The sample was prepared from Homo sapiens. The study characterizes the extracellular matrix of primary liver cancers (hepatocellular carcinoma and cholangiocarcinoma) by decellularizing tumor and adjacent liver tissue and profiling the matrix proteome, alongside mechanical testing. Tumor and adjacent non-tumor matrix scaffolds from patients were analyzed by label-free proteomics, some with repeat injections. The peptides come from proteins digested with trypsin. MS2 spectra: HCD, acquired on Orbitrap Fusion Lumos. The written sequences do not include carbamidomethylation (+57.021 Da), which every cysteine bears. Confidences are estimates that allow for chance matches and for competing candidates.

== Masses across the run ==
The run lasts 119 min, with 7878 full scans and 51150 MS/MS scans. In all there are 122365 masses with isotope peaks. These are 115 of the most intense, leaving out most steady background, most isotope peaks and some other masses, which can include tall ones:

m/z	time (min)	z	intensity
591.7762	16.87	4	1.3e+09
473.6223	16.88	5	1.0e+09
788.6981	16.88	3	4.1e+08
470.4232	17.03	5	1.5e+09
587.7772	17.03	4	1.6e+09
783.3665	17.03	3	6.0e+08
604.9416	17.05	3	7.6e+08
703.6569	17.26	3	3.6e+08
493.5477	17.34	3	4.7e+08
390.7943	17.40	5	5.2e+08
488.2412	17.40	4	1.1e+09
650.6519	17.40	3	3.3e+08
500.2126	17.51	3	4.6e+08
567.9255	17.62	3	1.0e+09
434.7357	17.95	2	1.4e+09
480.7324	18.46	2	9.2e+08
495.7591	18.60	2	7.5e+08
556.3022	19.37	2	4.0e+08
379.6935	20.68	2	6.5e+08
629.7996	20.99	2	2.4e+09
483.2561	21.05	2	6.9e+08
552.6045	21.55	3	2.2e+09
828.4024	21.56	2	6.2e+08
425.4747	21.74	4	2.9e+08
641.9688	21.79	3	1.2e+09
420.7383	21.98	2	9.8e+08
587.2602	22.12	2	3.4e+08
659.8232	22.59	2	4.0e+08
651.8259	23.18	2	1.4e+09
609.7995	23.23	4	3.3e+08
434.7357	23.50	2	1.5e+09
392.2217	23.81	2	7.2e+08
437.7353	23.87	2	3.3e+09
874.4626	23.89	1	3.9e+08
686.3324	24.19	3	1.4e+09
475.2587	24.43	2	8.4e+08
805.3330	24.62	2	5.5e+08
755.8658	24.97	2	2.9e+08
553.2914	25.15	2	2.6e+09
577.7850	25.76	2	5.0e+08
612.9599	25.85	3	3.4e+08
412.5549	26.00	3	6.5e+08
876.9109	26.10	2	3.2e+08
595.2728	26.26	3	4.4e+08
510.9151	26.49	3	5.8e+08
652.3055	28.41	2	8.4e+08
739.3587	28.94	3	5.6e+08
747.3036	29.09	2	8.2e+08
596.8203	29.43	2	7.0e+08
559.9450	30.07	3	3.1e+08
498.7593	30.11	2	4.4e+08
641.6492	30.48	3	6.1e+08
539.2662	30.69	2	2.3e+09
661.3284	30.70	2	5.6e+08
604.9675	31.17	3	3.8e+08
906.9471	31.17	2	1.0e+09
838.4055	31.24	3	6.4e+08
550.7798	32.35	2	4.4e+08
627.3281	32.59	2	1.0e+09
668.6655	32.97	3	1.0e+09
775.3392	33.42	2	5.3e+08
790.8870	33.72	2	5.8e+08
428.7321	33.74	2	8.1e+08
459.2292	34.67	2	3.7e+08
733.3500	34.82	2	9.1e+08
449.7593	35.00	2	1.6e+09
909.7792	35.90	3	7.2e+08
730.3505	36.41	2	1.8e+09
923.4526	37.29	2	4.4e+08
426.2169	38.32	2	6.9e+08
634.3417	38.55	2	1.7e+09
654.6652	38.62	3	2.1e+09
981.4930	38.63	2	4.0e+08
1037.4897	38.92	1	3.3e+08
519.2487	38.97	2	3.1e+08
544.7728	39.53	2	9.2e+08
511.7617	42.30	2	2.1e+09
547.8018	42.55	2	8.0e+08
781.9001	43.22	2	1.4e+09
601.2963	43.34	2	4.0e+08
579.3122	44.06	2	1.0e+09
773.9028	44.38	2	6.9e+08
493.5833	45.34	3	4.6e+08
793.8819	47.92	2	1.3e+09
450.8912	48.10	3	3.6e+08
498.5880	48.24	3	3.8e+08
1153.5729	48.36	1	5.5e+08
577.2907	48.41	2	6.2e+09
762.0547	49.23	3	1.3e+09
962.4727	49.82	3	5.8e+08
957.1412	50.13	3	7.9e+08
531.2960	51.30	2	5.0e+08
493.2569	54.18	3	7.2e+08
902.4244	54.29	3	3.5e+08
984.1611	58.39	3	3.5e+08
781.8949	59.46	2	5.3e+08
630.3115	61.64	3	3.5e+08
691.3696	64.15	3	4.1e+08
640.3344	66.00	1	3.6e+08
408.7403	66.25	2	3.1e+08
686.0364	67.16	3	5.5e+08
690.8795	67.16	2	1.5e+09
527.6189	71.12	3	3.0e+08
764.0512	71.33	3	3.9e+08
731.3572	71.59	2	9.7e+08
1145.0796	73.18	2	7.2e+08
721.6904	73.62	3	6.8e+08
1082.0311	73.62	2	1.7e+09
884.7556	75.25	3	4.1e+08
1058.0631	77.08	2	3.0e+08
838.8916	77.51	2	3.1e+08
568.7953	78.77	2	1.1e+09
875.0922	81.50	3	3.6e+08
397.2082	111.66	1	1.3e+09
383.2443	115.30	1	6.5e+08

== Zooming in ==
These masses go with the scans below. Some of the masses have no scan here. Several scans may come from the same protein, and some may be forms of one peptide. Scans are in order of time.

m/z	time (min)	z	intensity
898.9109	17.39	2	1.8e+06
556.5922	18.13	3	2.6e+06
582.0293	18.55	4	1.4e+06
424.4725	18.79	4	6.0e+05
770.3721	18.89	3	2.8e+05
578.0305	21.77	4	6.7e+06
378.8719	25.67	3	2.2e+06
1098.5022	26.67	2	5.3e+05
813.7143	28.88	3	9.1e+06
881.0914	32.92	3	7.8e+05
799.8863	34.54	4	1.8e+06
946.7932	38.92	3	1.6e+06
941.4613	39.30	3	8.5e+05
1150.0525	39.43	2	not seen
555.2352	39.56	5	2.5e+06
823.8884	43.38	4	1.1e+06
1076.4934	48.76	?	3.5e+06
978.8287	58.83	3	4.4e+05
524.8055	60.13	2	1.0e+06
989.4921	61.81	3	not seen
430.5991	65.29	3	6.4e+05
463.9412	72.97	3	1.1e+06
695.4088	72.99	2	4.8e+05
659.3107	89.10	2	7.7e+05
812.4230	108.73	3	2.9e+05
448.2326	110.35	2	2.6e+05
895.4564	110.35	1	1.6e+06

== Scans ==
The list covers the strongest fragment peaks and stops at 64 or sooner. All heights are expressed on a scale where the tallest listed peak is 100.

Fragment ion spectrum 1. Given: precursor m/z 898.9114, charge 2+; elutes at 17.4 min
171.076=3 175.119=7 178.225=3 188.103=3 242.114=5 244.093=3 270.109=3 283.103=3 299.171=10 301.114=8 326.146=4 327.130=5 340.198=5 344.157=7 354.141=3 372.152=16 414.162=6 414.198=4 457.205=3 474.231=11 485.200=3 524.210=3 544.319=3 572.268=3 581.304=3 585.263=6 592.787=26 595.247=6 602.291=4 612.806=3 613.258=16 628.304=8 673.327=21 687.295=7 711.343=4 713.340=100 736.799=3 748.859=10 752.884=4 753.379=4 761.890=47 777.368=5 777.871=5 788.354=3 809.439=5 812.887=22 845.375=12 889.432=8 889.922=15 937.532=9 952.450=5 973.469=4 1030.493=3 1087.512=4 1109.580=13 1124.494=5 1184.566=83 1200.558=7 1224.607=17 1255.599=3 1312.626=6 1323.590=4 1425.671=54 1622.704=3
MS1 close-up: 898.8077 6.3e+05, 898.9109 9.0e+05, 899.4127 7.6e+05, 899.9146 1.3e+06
Ion assignments: {"175.12": "y1+", "474.23": "y4+", "602.29": "y6+", "673.33": "y7+", "788.35": "y8+", "845.38": "y9+", "973.47": "y10+", "1030.49": "y11+", "1087.51": "y12+", "1184.57": "y13+", "592.79": "y13++", "1255.60": "y14+", "628.30": "y14++", "1312.63": "y15+", "1425.67": "y16+", "713.34": "y16++", "748.86": "y17++", "777.37": "y18++", "812.89": "y19++", "244.09": "b3+", "301.11": "b4+", "372.15": "b5+", "485.20": "b6+", "613.26": "b8+", "952.45": "b12+", "1124.49": "b14+", "1323.59": "b17+", "1622.70": "b20+", "344.16": "y3-NH3+", "457.21": "y4-NH3+", "585.26": "y6-NH3+", "283.10": "b4-H2O+", "354.14": "b5-H2O+", "524.21": "b7-H2O+", "595.25": "b8-H2O+", "171.08": "int(P[Oxidation]G)", "242.11": "int(GAP[Oxidation])", "340.20": "int(PGGK)", "777.87": "y18++ iso1"}
Candidates: {"GDAGAP[Oxidation]GAPGGKGDAGAP[Oxidation]GER": "75%", "other": "25%"}

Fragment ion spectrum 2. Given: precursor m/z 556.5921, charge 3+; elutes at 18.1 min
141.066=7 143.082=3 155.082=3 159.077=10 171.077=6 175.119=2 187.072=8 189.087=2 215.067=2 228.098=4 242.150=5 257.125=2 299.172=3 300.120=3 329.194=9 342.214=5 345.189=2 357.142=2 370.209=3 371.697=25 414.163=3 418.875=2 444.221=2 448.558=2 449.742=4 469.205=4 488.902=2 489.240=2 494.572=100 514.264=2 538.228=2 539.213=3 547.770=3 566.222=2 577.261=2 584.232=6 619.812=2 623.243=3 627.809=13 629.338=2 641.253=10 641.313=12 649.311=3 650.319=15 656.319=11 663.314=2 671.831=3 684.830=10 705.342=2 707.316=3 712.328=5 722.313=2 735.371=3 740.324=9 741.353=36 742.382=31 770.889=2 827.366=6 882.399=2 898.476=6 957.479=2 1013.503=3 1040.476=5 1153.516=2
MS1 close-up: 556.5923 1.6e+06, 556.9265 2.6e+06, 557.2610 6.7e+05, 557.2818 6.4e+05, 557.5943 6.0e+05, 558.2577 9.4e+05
Ion assignments: {"175.12": "y1+", "329.19": "y3+", "444.22": "y4+", "629.34": "y6+", "742.38": "y7+", "371.70": "y7++", "898.48": "y9+", "449.74": "y9++", "1013.50": "y10+", "627.81": "y13++", "656.32": "y14++", "684.83": "y15++", "741.35": "y16++", "494.57": "y16+++", "187.07": "b2+", "300.12": "b3+", "357.14": "b4+", "414.16": "b5+", "584.23": "b7+", "566.22": "b7-H2O+", "159.08": "a2+", "143.08": "int(P[Oxidation]G-CO)", "155.08": "int(GP)", "171.08": "int(P[Oxidation]G)", "228.10": "int(P[Oxidation]GG)", "299.17": "int(P[Oxidation]GK)", "469.21": "int(P[Oxidation]GGP[Oxidation]GA)"}
Candidates: {"GEP[Oxidation]GGP[Oxidation]GADGVP[Oxidation]GKDGPR": "75%", "other": "25%"}

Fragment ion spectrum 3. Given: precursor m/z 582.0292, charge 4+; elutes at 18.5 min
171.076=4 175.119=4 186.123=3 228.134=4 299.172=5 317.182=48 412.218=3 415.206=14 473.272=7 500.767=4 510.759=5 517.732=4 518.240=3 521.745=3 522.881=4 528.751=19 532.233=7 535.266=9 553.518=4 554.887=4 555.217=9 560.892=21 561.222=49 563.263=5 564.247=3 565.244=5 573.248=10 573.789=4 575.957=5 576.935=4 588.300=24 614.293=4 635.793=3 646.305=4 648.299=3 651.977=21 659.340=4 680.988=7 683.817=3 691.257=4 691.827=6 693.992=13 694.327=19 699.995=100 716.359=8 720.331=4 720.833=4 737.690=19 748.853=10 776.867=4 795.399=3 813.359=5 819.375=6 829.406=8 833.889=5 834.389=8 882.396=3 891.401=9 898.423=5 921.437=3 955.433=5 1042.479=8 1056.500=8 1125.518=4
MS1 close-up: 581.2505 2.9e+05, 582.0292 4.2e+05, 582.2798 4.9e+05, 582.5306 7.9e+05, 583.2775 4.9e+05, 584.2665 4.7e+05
Ion assignments: {"317.18": "y3+", "473.27": "y5+", "588.30": "y6+", "659.34": "y7+", "716.36": "y8+", "829.41": "y9+", "415.21": "y9++", "1056.50": "y12+", "528.75": "y12++", "614.29": "y20+++", "651.98": "y21+++", "680.99": "y22+++", "700.00": "y23+++", "737.69": "y24+++", "553.52": "y24++++", "228.13": "b3+", "691.83": "b15++", "748.85": "b17++", "833.89": "b19++", "186.12": "y2-H2O+", "299.17": "y3-H2O+", "171.08": "int(P[Oxidation]G)", "412.22": "int(P[Oxidation]GP[Oxidation]K)", "834.39": "b19++ iso1"}
Candidates: {"GGLGSP[Oxidation]GP[Oxidation]KGDKGEP[Oxidation]GGP[Oxidation]GADGVP[Oxidation]GK": "60%", "other": "40%"}

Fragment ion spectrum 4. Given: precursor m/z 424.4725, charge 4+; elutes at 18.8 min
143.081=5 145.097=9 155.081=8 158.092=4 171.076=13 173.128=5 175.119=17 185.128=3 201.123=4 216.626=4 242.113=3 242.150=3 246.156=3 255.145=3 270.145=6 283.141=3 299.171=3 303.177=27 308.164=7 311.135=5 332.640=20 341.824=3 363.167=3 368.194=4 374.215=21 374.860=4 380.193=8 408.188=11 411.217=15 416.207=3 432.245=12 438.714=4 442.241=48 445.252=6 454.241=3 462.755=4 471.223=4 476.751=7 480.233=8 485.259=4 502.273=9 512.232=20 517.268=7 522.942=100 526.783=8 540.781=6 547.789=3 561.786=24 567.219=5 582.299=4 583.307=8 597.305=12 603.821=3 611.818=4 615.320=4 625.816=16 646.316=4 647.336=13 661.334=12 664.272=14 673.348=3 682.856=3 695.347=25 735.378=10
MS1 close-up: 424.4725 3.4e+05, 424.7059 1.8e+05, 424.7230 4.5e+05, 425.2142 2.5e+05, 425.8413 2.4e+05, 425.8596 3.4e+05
Ion assignments: {"175.12": "y1+", "246.16": "y2+", "303.18": "y3+", "374.22": "y4+", "445.25": "y5+", "502.27": "y6+", "615.32": "y7+", "308.16": "y7++", "485.26": "y15+++", "522.94": "y16+++", "242.11": "b3+", "540.78": "b11++", "597.31": "b12++", "625.82": "b13++", "661.33": "b14++", "158.09": "y1-NH3+", "547.79": "y12-NH3++"}
Candidates: {"GAP[Oxidation]GERGRP[Oxidation]GLP[Oxidation]GAAGAR": "40%", "other": "60%"}

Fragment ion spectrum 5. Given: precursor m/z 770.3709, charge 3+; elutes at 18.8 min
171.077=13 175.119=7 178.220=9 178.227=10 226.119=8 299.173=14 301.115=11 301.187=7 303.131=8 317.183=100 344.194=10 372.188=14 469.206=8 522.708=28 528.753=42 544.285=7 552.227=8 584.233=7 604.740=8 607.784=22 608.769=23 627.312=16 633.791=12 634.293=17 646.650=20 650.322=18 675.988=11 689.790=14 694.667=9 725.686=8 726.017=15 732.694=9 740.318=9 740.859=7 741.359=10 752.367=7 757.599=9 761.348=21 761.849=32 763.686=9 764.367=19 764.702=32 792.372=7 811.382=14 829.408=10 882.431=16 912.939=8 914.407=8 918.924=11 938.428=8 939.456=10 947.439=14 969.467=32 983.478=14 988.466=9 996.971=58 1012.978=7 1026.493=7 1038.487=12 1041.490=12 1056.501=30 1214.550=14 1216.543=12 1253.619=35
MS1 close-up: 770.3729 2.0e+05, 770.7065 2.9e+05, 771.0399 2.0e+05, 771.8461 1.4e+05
Ion assignments: {"317.18": "y3+", "829.41": "y9+", "1056.50": "y12+", "528.75": "y12++", "912.94": "y20++", "969.47": "y21++", "1012.98": "y22++", "1041.49": "y23++", "694.67": "y23+++", "372.19": "b5+", "939.46": "b11+", "1253.62": "b14+", "627.31": "b14++", "740.86": "b17++", "918.92": "b21++", "947.44": "b22++", "996.97": "b23++", "299.17": "y3-H2O+", "1038.49": "y12-H2O+", "938.43": "b22-H2O++", "988.47": "b23-NH3++", "344.19": "a5+", "764.37": "parent-H2O+++", "764.70": "parent-NH3+++", "171.08": "int(P[Oxidation]G)", "301.12": "int(GADG)", "469.21": "int(P[Oxidation]GGP[Oxidation]GA)", "741.36": "b17++ iso1"}
Candidates: {"GGLGSP[Oxidation]GPKGDKGEP[Oxidation]GGP[Oxidation]GADGVP[Oxidation]GK": "40%", "other": "60%"}

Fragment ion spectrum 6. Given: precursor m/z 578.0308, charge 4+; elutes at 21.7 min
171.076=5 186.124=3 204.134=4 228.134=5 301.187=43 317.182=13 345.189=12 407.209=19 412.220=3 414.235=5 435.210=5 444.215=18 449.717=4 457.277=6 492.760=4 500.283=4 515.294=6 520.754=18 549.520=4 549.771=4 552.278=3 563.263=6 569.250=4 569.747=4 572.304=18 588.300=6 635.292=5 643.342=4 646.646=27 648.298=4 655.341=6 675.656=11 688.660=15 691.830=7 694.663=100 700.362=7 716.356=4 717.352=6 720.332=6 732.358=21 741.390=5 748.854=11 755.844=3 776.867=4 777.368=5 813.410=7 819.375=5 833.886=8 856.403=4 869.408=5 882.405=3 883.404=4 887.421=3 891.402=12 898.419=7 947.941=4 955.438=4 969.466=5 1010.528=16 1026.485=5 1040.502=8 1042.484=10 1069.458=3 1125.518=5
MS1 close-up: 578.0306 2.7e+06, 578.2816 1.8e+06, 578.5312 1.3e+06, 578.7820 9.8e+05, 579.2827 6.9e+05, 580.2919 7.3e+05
Ion assignments: {"204.13": "y2+", "301.19": "y3+", "457.28": "y5+", "572.30": "y6+", "643.34": "y7+", "700.36": "y8+", "813.41": "y9+", "407.21": "y9++", "1040.50": "y12+", "520.75": "y12++", "552.28": "y18+++", "969.47": "y21++", "646.65": "y21+++", "675.66": "y22+++", "694.66": "y23+++", "732.36": "y24+++", "549.52": "y24++++", "228.13": "b3+", "691.83": "b15++", "748.85": "b17++", "833.89": "b19++", "869.41": "b20++", "186.12": "y2-H2O+", "171.08": "int(P[Oxidation]G)", "412.22": "int(P[Oxidation]GP[Oxidation]K)", "549.77": "y24++++ iso1"}
Candidates: {"GGLGSP[Oxidation]GP[Oxidation]KGDKGEP[Oxidation]GGP[Oxidation]GADGVPGK": "70%", "other": "30%"}

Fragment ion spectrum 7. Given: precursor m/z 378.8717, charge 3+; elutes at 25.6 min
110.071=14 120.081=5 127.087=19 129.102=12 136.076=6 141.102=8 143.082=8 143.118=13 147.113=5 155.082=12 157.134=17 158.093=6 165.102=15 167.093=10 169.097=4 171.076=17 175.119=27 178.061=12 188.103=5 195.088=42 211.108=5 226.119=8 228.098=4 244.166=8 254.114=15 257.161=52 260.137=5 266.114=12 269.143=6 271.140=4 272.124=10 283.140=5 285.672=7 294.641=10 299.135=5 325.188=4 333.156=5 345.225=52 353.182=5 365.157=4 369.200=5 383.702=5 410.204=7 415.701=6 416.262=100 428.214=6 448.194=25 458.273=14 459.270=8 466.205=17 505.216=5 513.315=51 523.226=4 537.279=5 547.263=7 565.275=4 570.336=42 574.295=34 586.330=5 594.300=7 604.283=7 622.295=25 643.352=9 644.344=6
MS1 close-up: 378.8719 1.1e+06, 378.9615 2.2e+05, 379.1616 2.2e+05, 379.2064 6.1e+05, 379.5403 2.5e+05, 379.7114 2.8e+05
Ion assignments: {"175.12": "y1+", "345.23": "y3+", "513.32": "y5+", "257.16": "y5++", "570.34": "y6+", "285.67": "y6++", "155.08": "b2+", "565.28": "b7+", "622.30": "b8+", "158.09": "y1-NH3+", "547.26": "b7-H2O+", "604.28": "b8-H2O+", "127.09": "a2+", "537.28": "a7+", "594.30": "a8+", "226.12": "int(GPA)", "283.14": "int(GPAG)"}
Candidates: {"PGPAGANGAPGLR": "50%", "PGPAGANGPAGLR": "20%", "other": "30%"}

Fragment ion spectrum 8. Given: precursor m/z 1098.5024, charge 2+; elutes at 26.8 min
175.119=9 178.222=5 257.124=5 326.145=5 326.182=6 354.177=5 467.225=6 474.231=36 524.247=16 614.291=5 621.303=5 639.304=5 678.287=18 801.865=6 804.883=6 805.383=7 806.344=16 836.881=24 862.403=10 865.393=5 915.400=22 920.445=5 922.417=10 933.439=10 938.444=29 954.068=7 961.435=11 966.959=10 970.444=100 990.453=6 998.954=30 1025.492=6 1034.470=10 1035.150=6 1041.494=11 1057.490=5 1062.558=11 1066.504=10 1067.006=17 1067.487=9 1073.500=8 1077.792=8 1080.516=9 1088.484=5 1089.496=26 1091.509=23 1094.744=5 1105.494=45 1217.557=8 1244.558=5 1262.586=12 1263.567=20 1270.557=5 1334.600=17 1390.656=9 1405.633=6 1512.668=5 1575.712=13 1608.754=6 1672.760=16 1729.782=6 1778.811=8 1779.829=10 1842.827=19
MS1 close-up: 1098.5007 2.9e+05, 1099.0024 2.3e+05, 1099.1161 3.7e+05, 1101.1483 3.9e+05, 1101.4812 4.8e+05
Ion assignments: no assignments
Candidates: unassigned

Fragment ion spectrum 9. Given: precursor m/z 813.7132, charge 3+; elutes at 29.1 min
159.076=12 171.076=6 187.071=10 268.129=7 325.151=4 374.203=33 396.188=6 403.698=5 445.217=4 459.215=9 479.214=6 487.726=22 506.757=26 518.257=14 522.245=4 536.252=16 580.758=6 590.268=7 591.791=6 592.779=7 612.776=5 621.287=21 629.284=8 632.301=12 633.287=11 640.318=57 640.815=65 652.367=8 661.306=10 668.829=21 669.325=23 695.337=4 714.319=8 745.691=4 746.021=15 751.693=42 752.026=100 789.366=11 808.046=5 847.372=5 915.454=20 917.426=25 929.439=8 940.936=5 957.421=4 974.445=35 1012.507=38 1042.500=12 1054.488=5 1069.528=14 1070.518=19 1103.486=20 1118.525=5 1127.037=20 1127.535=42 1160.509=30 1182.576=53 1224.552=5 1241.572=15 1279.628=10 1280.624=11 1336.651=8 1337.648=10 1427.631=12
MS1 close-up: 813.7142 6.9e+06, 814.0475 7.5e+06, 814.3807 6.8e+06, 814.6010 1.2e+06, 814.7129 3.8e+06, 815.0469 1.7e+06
Ion assignments: {"374.20": "y4+", "518.26": "y6+", "632.30": "y7+", "915.45": "y10+", "1012.51": "y11+", "506.76": "y11++", "1069.53": "y12+", "1182.58": "y13+", "591.79": "y13++", "1279.63": "y14+", "640.32": "y14++", "1336.65": "y15+", "668.83": "y15++", "929.44": "y21++", "1070.52": "y24++", "1127.04": "y25++", "751.69": "y25+++", "187.07": "b2+", "847.37": "b9+", "1103.49": "b12+", "1160.51": "b13+", "580.76": "b13++", "629.28": "b14++", "1427.63": "b16+", "714.32": "b16++", "957.42": "b11-H2O+", "479.21": "b11-H2O++", "159.08": "a2+", "808.05": "parent-NH3+++", "171.08": "int(P[Oxidation]G)", "268.13": "int(P[Oxidation]GP)", "325.15": "int(GPP[Oxidation]G)", "396.19": "int(P[Oxidation]GPQ)", "590.27": "int(P[Oxidation]GPQGH)", "640.82": "y14++ iso1", "669.33": "y15++ iso1", "752.03": "y25+++ iso1", "1127.54": "y25++ iso1", "1280.62": "y14+ iso1", "1337.65": "y15+ iso1"}
Candidates: {"GEP[Oxidation]GPQGHAGAQGPP[Oxidation]GPP[Oxidation]GINGSP[Oxidation]GGK": "75%", "other": "25%"}

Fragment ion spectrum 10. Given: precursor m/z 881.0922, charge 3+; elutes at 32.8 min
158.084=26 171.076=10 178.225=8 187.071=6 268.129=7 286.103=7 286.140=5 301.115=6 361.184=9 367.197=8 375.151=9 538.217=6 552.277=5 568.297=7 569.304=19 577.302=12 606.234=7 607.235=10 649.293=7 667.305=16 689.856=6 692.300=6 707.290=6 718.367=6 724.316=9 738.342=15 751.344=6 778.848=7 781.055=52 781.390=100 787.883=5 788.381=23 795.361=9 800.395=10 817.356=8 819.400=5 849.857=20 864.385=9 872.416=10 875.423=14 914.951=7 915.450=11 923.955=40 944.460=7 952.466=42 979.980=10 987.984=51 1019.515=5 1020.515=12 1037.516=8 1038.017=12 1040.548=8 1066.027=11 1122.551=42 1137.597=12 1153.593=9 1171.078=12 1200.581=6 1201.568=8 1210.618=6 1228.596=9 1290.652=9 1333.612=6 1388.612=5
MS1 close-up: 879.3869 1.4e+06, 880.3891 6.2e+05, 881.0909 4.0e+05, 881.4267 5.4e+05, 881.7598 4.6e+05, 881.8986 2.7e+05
Ion assignments: {"361.18": "y3+", "1040.55": "y10+", "1153.59": "y11+", "577.30": "y11++", "1210.62": "y12+", "689.86": "y14++", "718.37": "y15++", "875.42": "y19++", "923.96": "y20++", "952.47": "y21++", "987.98": "y22++", "1037.52": "y23++", "1066.03": "y24++", "1122.55": "y25++", "1171.08": "y26++", "187.07": "b2+", "301.12": "b4+", "667.31": "b8+", "738.34": "b9+", "795.36": "b10+", "568.30": "y11-H2O++", "781.39": "y17-H2O++", "914.95": "y20-H2O++", "915.45": "y20-NH3++", "649.29": "b8-H2O+", "171.08": "int(P[Oxidation]G)", "268.13": "int(GPP[Oxidation])", "367.20": "int(PP[Oxidation]GV)", "552.28": "int(P[Oxidation]GPQGV)", "1038.02": "y23++ iso1"}
Candidates: {"GEGGPP[Oxidation]GVAGPP[Oxidation]GGSGPAGP[Oxidation]P[Oxidation]GPQGVKGER": "30%", "GEGGPP[Oxidation]GVAGPP[Oxidation]GGSGP[Oxidation]AGPP[Oxidation]GPQGVKGER": "5%", "other": "65%"}

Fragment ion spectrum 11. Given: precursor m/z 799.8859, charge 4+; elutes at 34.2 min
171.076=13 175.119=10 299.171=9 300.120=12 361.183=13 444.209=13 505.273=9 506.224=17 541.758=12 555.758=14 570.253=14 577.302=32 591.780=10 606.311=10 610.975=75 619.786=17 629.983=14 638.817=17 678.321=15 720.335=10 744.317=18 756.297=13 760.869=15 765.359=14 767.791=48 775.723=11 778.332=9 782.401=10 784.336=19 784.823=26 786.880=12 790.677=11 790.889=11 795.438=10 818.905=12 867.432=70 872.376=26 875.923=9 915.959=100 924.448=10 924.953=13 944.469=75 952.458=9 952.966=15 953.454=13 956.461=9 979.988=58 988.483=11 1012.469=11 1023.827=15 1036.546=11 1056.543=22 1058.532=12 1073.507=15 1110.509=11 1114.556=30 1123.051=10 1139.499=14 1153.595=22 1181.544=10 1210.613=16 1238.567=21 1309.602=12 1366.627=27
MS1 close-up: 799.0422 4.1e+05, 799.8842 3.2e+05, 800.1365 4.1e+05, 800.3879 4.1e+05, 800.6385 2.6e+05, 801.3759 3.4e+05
Ion assignments: {"175.12": "y1+", "361.18": "y3+", "1056.54": "y10+", "1153.60": "y11+", "577.30": "y11++", "1210.61": "y12+", "818.91": "y18++", "867.43": "y19++", "915.96": "y20++", "610.98": "y20+++", "944.47": "y21++", "629.98": "y21+++", "979.99": "y22++", "1114.56": "y25++", "1139.50": "b13+", "570.25": "b13++", "1238.57": "b14+", "619.79": "b14++", "1309.60": "b15+", "1366.63": "b16+", "171.08": "int(P[Oxidation]G)", "300.12": "int(P[Oxidation]GE)", "444.21": "int(EKGE)"}
Candidates: {"GAP[Oxidation]GEKGEGGP[Oxidation]P[Oxidation]GVAGPPGGSGPAGPP[Oxidation]GP[Oxidation]QGVKGER": "30%", "other": "70%"}

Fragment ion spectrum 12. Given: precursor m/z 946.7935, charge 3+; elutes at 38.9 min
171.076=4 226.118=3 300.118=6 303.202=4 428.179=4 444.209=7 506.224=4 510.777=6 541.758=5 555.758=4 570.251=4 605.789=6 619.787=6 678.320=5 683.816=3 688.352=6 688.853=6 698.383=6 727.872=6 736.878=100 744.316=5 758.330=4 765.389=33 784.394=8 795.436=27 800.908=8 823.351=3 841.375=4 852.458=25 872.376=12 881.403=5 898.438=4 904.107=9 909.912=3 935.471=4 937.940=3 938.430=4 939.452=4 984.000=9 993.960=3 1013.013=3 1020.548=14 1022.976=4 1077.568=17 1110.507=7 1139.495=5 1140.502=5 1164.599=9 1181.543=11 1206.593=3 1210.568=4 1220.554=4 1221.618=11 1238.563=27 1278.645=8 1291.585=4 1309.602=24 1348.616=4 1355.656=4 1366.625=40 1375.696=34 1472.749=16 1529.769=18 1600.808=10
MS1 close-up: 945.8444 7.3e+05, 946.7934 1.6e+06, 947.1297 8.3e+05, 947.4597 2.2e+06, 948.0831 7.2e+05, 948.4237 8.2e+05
Ion assignments: {"303.20": "y3+", "698.38": "y7+", "795.44": "y8+", "852.46": "y9+", "1020.55": "y11+", "510.78": "y11++", "1077.57": "y12+", "1164.60": "y13+", "1221.62": "y14+", "1278.65": "y15+", "1375.70": "y16+", "688.35": "y16++", "1472.75": "y17+", "736.88": "y17++", "1529.77": "y18+", "765.39": "y18++", "1600.81": "y19+", "800.91": "y19++", "935.47": "y22++", "1355.66": "y31++", "904.11": "y31+++", "428.18": "b5+", "1139.50": "b13+", "570.25": "b13++", "1238.56": "b14+", "619.79": "b14++", "1309.60": "b15+", "1366.63": "b16+", "683.82": "b16++", "881.40": "b21++", "909.91": "b22++", "993.96": "b24++", "727.87": "y17-H2O++", "1220.55": "b14-H2O+", "1291.59": "b15-H2O+", "1348.62": "b16-H2O+", "1210.57": "a14+", "171.08": "int(P[Oxidation]G)", "226.12": "int(PQ)", "300.12": "int(P[Oxidation]GE)", "444.21": "int(EKGE)", "688.85": "y16++ iso1", "1140.50": "b13+ iso1"}
Candidates: {"GAP[Oxidation]GEKGEGGP[Oxidation]P[Oxidation]GVAGPPGGSGPAGPP[Oxidation]GPQGVK": "55%", "other": "45%"}

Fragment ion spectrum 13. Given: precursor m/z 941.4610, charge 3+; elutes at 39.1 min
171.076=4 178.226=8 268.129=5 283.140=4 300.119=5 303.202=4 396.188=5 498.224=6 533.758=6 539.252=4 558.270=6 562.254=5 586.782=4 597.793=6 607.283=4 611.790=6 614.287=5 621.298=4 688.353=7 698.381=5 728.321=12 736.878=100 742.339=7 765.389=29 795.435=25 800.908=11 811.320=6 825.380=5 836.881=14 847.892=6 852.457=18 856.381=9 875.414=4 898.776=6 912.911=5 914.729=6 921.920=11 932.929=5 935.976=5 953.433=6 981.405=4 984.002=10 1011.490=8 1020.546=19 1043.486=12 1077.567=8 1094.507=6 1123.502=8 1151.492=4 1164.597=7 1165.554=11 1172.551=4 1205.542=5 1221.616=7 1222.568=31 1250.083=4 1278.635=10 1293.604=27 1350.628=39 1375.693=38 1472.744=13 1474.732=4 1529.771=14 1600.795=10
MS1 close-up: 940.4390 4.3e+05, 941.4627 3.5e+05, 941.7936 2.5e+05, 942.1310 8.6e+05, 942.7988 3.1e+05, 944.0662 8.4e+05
Ion assignments: {"303.20": "y3+", "698.38": "y7+", "795.44": "y8+", "852.46": "y9+", "1020.55": "y11+", "1077.57": "y12+", "1164.60": "y13+", "1221.62": "y14+", "1278.64": "y15+", "1375.69": "y16+", "688.35": "y16++", "1472.74": "y17+", "736.88": "y17++", "1529.77": "y18+", "765.39": "y18++", "1600.80": "y19+", "800.91": "y19++", "984.00": "y23++", "898.78": "y31+++", "742.34": "b8+", "856.38": "b10+", "953.43": "b11+", "1123.50": "b13+", "562.25": "b13++", "1222.57": "b14+", "611.79": "b14++", "1293.60": "b15+", "1350.63": "b16+", "1205.54": "b14-NH3+", "171.08": "int(P[Oxidation]G)", "268.13": "int(GPP[Oxidation])", "283.14": "int(GPQ)", "300.12": "int(P[Oxidation]GE)", "396.19": "int(P[Oxidation]GPQ)"}
Candidates: {"GAP[Oxidation]GEKGEGGPP[Oxidation]GVAGPPGGSGPAGPP[Oxidation]GPQGVK": "60%", "other": "40%"}

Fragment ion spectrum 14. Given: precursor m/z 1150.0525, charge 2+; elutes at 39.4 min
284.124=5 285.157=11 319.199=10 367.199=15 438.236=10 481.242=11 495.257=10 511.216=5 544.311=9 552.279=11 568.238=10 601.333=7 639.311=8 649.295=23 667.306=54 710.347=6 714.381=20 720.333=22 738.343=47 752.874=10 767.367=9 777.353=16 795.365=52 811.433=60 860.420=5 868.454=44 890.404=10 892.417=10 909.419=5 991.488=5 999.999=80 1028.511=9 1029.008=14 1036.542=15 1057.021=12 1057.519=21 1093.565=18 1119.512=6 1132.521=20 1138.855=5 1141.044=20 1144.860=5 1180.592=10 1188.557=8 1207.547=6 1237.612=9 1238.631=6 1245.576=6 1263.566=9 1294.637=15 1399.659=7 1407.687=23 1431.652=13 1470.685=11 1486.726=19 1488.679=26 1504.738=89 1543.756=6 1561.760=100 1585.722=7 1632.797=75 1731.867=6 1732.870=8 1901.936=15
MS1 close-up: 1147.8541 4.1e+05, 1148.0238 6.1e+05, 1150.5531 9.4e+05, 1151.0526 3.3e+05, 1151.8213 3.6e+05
Ion assignments: {"544.31": "y5+", "601.33": "y6+", "714.38": "y7+", "811.43": "y8+", "868.45": "y9+", "1036.54": "y11+", "1093.57": "y12+", "1180.59": "y13+", "1237.61": "y14+", "1294.64": "y15+", "1407.69": "y16+", "1504.74": "y17+", "752.87": "y17++", "1561.76": "y18+", "1632.80": "y19+", "1731.87": "y20+", "1901.94": "y22+", "1000.00": "y23++", "1028.51": "y24++", "1057.02": "y25++", "511.22": "b6+", "568.24": "b7+", "667.31": "b8+", "738.34": "b9+", "795.37": "b10+", "892.42": "b11+", "1119.51": "b14+", "1263.57": "b16+", "1431.65": "b18+", "1488.68": "b19+", "1585.72": "b20+", "639.31": "y15-NH3++", "1486.73": "y17-H2O+", "1543.76": "y18-H2O+", "991.49": "y23-NH3++", "649.30": "b8-H2O+", "720.33": "b9-H2O+", "777.35": "b10-H2O+", "710.35": "a9+", "767.37": "a10+", "1141.04": "parent-H2O++", "284.12": "int(P[Oxidation]GP[Oxidation])", "285.16": "int(QGV)", "367.20": "int(PP[Oxidation]GV)", "438.24": "int(PP[Oxidation]GVA)", "495.26": "int(PP[Oxidation]GVAG)", "1029.01": "y24++ iso1", "1057.52": "y25++ iso1", "1732.87": "y20+ iso1"}
Candidates: {"GEGGPP[Oxidation]GVAGPP[Oxidation]GGSGPAGPP[Oxidation]GP[Oxidation]QGVK": "75%", "other": "25%"}

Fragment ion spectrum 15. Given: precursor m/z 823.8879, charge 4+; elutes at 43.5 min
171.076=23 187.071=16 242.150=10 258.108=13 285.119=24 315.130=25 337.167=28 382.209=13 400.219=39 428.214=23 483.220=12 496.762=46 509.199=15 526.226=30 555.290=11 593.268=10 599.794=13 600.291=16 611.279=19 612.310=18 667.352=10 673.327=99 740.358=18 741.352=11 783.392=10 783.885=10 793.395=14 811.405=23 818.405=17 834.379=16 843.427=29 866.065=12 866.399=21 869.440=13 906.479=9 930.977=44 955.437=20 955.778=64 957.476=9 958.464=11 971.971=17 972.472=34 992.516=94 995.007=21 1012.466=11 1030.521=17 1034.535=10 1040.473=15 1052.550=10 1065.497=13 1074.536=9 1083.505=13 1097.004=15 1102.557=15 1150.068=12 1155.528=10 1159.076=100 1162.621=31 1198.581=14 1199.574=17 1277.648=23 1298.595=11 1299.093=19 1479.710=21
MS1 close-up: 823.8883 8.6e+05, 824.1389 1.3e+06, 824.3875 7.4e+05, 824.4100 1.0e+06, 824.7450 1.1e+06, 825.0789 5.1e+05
Ion assignments: {"673.33": "y7+", "337.17": "y7++", "843.43": "y9+", "957.48": "y10+", "1198.58": "y13+", "599.79": "y13++", "741.35": "y16++", "1298.60": "y28++", "866.07": "y28+++", "955.78": "y31+++", "187.07": "b2+", "258.11": "b3+", "315.13": "b4+", "428.21": "b5+", "400.22": "a5+", "242.15": "int(AGI)", "600.29": "y13++ iso1", "866.40": "y28+++ iso1", "1199.57": "y13+ iso1", "1299.09": "y28++ iso1"}
Candidates: {"GEAGIP[Oxidation]GVP[Oxidation]GAKGEDGKDGSPGEP[Oxidation]GANGLP[Oxidation]GAAGER": "35%", "other": "65%"}

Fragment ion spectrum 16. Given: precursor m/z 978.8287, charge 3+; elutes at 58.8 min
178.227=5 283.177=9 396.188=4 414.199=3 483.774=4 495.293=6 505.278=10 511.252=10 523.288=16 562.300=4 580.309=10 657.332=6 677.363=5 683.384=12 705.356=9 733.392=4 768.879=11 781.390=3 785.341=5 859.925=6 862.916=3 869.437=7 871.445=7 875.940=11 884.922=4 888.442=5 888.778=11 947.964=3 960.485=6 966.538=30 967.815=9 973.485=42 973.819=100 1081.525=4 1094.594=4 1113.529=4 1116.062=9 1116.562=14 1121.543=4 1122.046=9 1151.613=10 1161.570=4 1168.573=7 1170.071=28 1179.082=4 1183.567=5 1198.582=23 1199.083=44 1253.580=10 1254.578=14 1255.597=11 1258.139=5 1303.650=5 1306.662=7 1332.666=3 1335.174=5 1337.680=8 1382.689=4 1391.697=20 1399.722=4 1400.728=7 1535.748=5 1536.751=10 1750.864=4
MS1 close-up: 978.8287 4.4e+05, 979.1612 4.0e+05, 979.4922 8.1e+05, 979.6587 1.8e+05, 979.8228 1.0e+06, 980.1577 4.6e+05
Ion assignments: {"683.38": "y7+", "966.54": "y10+", "483.77": "y10++", "1094.59": "y12+", "1151.61": "y13+", "1337.68": "y15+", "733.39": "y16++", "1750.86": "y19+", "875.94": "y19++", "523.29": "b6+", "580.31": "b7+", "677.36": "b8+", "1303.65": "b30++", "505.28": "b6-H2O+", "562.30": "b7-H2O+", "495.29": "a6+", "414.20": "int(P[Oxidation]GDK)"}
Candidates: {"GPTGPIGPPGPAGQP[Oxidation]GDKGEGGAP[Oxidation]GLP[Oxidation]GIAGPR": "25%", "GPTGPIGPP[Oxidation]GPAGQPGDKGEGGAP[Oxidation]GLP[Oxidation]GIAGPR": "10%", "other": "65%"}

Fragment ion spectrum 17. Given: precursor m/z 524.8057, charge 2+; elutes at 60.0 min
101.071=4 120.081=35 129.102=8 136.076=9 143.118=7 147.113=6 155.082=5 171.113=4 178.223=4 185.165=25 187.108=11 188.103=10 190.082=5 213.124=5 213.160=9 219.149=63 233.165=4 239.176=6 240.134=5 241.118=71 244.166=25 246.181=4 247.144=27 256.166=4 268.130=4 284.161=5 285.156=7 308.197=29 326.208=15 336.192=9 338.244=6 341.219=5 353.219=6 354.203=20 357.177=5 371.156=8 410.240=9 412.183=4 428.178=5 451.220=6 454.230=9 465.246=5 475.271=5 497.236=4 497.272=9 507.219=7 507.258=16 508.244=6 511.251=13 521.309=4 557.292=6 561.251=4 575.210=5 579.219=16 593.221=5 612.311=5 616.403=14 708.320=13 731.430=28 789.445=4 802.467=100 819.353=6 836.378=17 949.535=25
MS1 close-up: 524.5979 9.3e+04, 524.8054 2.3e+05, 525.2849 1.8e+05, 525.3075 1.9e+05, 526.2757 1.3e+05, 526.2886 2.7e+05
Ion assignments: {"147.11": "y1+", "246.18": "y2+", "616.40": "y6+", "731.43": "y7+", "802.47": "y8+", "949.54": "y9+", "475.27": "y9++", "247.14": "b2+", "129.10": "y1-H2O+", "219.15": "a2+", "120.08": "F immonium"}
Candidates: {"VFAN[Deamidated]GTLVVK": "99%"}

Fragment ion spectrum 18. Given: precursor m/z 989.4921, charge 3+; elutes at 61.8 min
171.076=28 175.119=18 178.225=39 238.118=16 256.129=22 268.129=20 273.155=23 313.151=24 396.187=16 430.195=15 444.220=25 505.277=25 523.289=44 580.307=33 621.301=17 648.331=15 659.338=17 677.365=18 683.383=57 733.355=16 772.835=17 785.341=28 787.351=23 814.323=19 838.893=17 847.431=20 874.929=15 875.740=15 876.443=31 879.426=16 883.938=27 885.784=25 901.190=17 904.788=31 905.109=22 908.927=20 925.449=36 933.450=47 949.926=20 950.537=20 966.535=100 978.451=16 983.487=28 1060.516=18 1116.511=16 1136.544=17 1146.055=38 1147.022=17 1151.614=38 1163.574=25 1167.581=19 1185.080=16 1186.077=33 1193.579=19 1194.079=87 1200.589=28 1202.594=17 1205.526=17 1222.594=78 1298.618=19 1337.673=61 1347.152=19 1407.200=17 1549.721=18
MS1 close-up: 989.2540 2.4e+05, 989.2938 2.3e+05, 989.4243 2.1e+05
Ion assignments: {"175.12": "y1+", "683.38": "y7+", "966.54": "y10+", "1151.61": "y13+", "1337.67": "y15+", "1060.52": "y23++", "1194.08": "y26++", "1222.59": "y27++", "256.13": "b3+", "313.15": "b4+", "523.29": "b6+", "580.31": "b7+", "677.37": "b8+", "847.43": "b10+", "1136.54": "y25-H2O++", "1185.08": "y26-H2O++", "1347.15": "y30-H2O++", "238.12": "b3-H2O+", "505.28": "b6-H2O+", "983.49": "parent-H2O+++", "171.08": "int(P[Oxidation]G)", "268.13": "int(GPP[Oxidation])", "430.20": "int(DKGE)"}
Candidates: {"GPTGPIGPP[Oxidation]GP[Oxidation]AGQP[Oxidation]GDKGEGGAP[Oxidation]GLP[Oxidation]GIAGPR": "30%", "other": "70%"}

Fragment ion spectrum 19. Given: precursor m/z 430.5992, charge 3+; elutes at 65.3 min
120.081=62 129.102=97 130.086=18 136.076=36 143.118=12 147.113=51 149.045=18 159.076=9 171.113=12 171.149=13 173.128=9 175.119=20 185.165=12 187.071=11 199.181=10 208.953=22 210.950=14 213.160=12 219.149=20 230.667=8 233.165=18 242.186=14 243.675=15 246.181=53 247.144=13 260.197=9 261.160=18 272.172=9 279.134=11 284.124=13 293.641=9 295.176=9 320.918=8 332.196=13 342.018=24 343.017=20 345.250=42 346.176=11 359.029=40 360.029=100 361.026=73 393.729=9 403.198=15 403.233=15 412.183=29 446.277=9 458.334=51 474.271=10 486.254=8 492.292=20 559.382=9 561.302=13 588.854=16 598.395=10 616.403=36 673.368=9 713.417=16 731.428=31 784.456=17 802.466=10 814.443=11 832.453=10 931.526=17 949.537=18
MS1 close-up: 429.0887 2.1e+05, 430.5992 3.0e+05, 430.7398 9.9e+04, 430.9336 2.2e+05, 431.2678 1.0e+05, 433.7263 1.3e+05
Relative to scan 17, this peptide measures about 241.18 Da heavier. Recurring here: that scan's y1+, y2+, y6+, y7+, y8+ and y9+.
Ion assignments: {"147.11": "y1+", "246.18": "y2+", "345.25": "y3+", "173.13": "y3++", "458.33": "y4+", "559.38": "y5+", "616.40": "y6+", "731.43": "y7+", "802.47": "y8+", "949.54": "y9+", "588.85": "y11++", "242.19": "b2+", "832.45": "b8+", "129.10": "y1-H2O+", "130.09": "y1-NH3+", "598.40": "y6-H2O+", "713.42": "y7-H2O+", "784.46": "y8-H2O+", "931.53": "y9-H2O+", "814.44": "b8-H2O+", "446.28": "int(KVFA)", "120.08": "F immonium"}
Candidates: {"IKVFAN[Deamidated]GTLVVK": "99%"}

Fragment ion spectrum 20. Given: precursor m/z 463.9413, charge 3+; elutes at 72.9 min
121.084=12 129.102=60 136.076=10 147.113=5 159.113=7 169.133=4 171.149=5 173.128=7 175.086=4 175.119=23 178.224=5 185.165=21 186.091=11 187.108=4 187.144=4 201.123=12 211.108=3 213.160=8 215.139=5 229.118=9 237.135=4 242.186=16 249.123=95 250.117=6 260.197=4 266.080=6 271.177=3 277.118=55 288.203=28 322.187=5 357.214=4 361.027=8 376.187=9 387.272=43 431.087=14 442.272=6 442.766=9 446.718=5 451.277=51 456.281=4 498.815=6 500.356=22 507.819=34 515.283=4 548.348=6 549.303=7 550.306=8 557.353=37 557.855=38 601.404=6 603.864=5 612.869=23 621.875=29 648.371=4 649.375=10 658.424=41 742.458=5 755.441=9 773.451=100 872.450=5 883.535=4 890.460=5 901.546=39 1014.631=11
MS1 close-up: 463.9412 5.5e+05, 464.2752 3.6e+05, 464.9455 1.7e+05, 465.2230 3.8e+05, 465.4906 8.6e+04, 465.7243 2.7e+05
Ion assignments: {"175.12": "y1+", "288.20": "y2+", "387.27": "y3+", "500.36": "y4+", "601.40": "y5+", "658.42": "y6+", "773.45": "y7+", "901.55": "y8+", "451.28": "y8++", "1014.63": "y9+", "507.82": "y9++", "557.35": "y10++", "621.88": "y11++", "277.12": "b2+", "376.19": "b3+", "890.46": "b8+", "271.18": "y2-NH3+", "755.44": "y7-H2O+", "883.54": "y8-H2O+", "442.27": "y8-H2O++", "442.77": "y8-NH3++", "498.82": "y9-H2O++", "548.35": "y10-H2O++", "612.87": "y11-H2O++", "872.45": "b8-H2O+", "249.12": "a2+", "185.17": "int(VL-CO)", "187.14": "int(TL-CO)", "201.12": "int(EV-CO)", "211.11": "int(EV-H2O)", "213.16": "int(VL)", "215.14": "int(TL)", "229.12": "int(EV)", "242.19": "int(LK)", "357.21": "int(LKN[Deamidated])", "456.28": "int(VLKN[Deamidated])", "557.86": "y10++ iso1"}
Candidates: {"FEVLKN[Deamidated]GTLVIR": "99%"}

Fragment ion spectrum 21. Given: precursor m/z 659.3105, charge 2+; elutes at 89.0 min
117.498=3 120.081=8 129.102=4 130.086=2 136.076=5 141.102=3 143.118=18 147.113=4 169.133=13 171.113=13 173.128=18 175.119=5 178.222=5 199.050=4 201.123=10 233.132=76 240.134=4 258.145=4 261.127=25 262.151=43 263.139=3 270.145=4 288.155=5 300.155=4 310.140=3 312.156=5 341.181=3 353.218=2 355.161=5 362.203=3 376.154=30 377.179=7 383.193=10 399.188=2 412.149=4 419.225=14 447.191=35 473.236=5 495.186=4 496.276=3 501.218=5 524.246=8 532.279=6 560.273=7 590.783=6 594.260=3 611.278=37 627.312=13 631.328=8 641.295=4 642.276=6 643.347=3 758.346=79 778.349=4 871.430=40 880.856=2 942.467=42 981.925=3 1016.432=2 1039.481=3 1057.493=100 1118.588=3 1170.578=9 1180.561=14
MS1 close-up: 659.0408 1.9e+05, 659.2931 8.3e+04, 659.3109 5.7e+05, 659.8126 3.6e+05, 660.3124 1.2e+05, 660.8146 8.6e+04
Ion assignments: {"175.12": "y1+", "262.15": "y2+", "377.18": "y3+", "524.25": "y4+", "611.28": "y5+", "758.35": "y6+", "871.43": "y7+", "942.47": "y8+", "1057.49": "y9+", "1170.58": "y10+", "261.13": "b2+", "376.15": "b3+", "447.19": "b4+", "560.27": "b5+", "1039.48": "y9-H2O+", "312.16": "b3-CH4SO+", "383.19": "b4-CH4SO+", "496.28": "b5-CH4SO+", "643.35": "b6-CH4SO+", "233.13": "a2+", "532.28": "a5+", "627.31": "parent-CH4SO++", "300.16": "int(IDA)", "419.23": "int(ALFS)", "120.08": "F immonium"}
Candidates: {"M[Oxidation]IDALFSFDSR": "99%"}

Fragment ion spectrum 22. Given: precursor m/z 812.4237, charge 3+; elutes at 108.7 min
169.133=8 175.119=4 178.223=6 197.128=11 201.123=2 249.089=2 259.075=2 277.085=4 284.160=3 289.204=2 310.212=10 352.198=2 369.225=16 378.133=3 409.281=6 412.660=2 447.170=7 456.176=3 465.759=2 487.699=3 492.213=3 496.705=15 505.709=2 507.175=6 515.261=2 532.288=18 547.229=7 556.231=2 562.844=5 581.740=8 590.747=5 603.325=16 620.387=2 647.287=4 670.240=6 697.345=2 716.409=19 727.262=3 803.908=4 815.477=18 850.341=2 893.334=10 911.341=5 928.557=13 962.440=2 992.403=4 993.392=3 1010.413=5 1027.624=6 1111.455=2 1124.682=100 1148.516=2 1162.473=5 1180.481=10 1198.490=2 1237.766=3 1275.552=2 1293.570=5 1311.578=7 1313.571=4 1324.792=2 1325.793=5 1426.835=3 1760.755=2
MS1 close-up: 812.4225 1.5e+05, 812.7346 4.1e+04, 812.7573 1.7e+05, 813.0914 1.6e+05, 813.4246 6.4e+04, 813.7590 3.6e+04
Ion assignments: {"175.12": "y1+", "369.23": "y3+", "532.29": "y4+", "603.33": "y5+", "716.41": "y6+", "815.48": "y7+", "928.56": "y8+", "1027.62": "y9+", "1124.68": "y10+", "562.84": "y10++", "1237.77": "y11+", "1324.79": "y12+", "277.09": "b2+", "378.13": "b3+", "507.18": "b4+", "670.24": "b5+", "727.26": "b6+", "911.34": "b8+", "1010.41": "b9+", "1111.46": "b10+", "1198.49": "b11+", "1311.58": "b12+", "352.20": "y3-NH3+", "515.26": "y4-NH3+", "259.08": "b2-H2O+", "893.33": "b8-H2O+", "992.40": "b9-H2O+", "1180.48": "b11-H2O+", "1293.57": "b12-H2O+", "249.09": "a2+", "169.13": "int(PV-CO)", "197.13": "int(PV)", "201.12": "int(VT)", "284.16": "int(PSV)", "310.21": "int(IPV)", "409.28": "int(PVIV)"}
Candidates: {"M[Oxidation]ETEYGPSVTSIPVIVIAYPPR": "99%"}

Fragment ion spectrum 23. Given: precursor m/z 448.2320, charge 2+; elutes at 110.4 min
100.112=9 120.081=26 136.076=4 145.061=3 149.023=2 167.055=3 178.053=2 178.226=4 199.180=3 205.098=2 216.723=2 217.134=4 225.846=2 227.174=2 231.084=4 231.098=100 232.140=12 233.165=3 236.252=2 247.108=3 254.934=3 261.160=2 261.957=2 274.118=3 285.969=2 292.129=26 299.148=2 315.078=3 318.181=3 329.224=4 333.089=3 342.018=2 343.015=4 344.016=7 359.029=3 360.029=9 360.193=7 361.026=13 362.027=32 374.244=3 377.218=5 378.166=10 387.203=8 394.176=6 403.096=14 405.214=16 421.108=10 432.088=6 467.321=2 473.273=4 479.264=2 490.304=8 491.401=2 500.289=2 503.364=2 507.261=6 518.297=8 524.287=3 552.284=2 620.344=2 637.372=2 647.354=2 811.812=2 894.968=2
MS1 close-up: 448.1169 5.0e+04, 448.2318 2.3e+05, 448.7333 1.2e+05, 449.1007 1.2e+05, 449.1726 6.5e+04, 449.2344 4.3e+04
Ion assignments: {"231.10": "y2+", "378.17": "y3+", "145.06": "b2+", "292.13": "b3+", "405.21": "b4+", "518.30": "b5+", "274.12": "b3-H2O+", "387.20": "b4-H2O+", "500.29": "b5-H2O+", "647.35": "b6-H2O+", "377.22": "a4+", "490.30": "a5+", "199.18": "int(LL-CO)", "205.10": "int(GF)", "227.17": "int(LL)", "233.17": "int(FL-CO)", "261.16": "int(FL)", "318.18": "int(GFL)", "374.24": "int(FLL)", "120.08": "F immonium"}
Candidates: {"SGFLLFPD": "98%"}

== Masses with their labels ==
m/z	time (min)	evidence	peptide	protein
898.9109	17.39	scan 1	GDAGAP[Oxidation]GAPGGKGDAGAP[Oxidation]GER (uncertain)	COL3A1, if the peptide is right
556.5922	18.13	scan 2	GEP[Oxidation]GGP[Oxidation]GADGVP[Oxidation]GKDGPR (uncertain)	COL3A1, if the peptide is right
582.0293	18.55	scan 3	GGLGSP[Oxidation]GP[Oxidation]KGDKGEP[Oxidation]GGP[Oxidation]GADGVP[Oxidation]GK (uncertain)	COL3A1, if the peptide is right
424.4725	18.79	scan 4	GAP[Oxidation]GERGRP[Oxidation]GLP[Oxidation]GAAGAR (only a guess)	COL3A1, if the peptide is right
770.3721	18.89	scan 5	GGLGSP[Oxidation]GPKGDKGEP[Oxidation]GGP[Oxidation]GADGVP[Oxidation]GK (only a guess)	COL3A1, if the peptide is right
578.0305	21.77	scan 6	GGLGSP[Oxidation]GP[Oxidation]KGDKGEP[Oxidation]GGP[Oxidation]GADGVPGK (uncertain)	COL3A1, if the peptide is right
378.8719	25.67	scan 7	PGPAGANGAPGLR (only a guess)	COL3A1, if the peptide is right
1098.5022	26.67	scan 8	unlabelled	-
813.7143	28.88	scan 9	GEP[Oxidation]GPQGHAGAQGPP[Oxidation]GPP[Oxidation]GINGSP[Oxidation]GGK (uncertain)	COL3A1, if the peptide is right
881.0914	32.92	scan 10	GEGGPP[Oxidation]GVAGPP[Oxidation]GGSGPAGP[Oxidation]P[Oxidation]GPQGVKGER (only a guess)	COL3A1, if the peptide is right
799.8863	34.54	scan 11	GAP[Oxidation]GEKGEGGP[Oxidation]P[Oxidation]GVAGPPGGSGPAGPP[Oxidation]GP[Oxidation]QGVKGER (only a guess)	COL3A1, if the peptide is right
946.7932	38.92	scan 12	GAP[Oxidation]GEKGEGGP[Oxidation]P[Oxidation]GVAGPPGGSGPAGPP[Oxidation]GPQGVK (uncertain)	COL3A1, if the peptide is right
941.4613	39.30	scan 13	GAP[Oxidation]GEKGEGGPP[Oxidation]GVAGPPGGSGPAGPP[Oxidation]GPQGVK (uncertain)	COL3A1, if the peptide is right
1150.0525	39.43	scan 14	GEGGPP[Oxidation]GVAGPP[Oxidation]GGSGPAGPP[Oxidation]GP[Oxidation]QGVK (uncertain)	COL3A1, if the peptide is right
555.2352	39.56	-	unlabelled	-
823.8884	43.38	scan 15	GEAGIP[Oxidation]GVP[Oxidation]GAKGEDGKDGSPGEP[Oxidation]GANGLP[Oxidation]GAAGER (only a guess)	COL3A1, if the peptide is right
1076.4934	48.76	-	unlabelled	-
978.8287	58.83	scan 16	GPTGPIGPPGPAGQP[Oxidation]GDKGEGGAP[Oxidation]GLP[Oxidation]GIAGPR (only a guess)	COL3A1, if the peptide is right
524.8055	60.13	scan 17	VFAN[Deamidated]GTLVVK	MXRA5
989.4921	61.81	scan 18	GPTGPIGPP[Oxidation]GP[Oxidation]AGQP[Oxidation]GDKGEGGAP[Oxidation]GLP[Oxidation]GIAGPR (only a guess)	COL3A1, if the peptide is right
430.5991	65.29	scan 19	IKVFAN[Deamidated]GTLVVK	MXRA5
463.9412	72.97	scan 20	FEVLKN[Deamidated]GTLVIR	MXRA5
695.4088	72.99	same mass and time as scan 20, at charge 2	FEVLKN[Deamidated]GTLVIR	MXRA5
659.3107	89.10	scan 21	M[Oxidation]IDALFSFDSR	MXRA5
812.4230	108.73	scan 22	M[Oxidation]ETEYGPSVTSIPVIVIAYPPR	MXRA5
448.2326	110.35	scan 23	SGFLLFPD	C1QB (or a close relative)
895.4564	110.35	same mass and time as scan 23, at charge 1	SGFLLFPD	C1QB (or a close relative)

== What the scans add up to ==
- Scans 17, 19, 20, 21 and 22: 5 peptides of Matrix-remodeling-associated protein 5 (MXRA5, Q9NR99). These scans cover residues 1905-1916, 2187-2209 and 2713-2734 of its 2828 residues.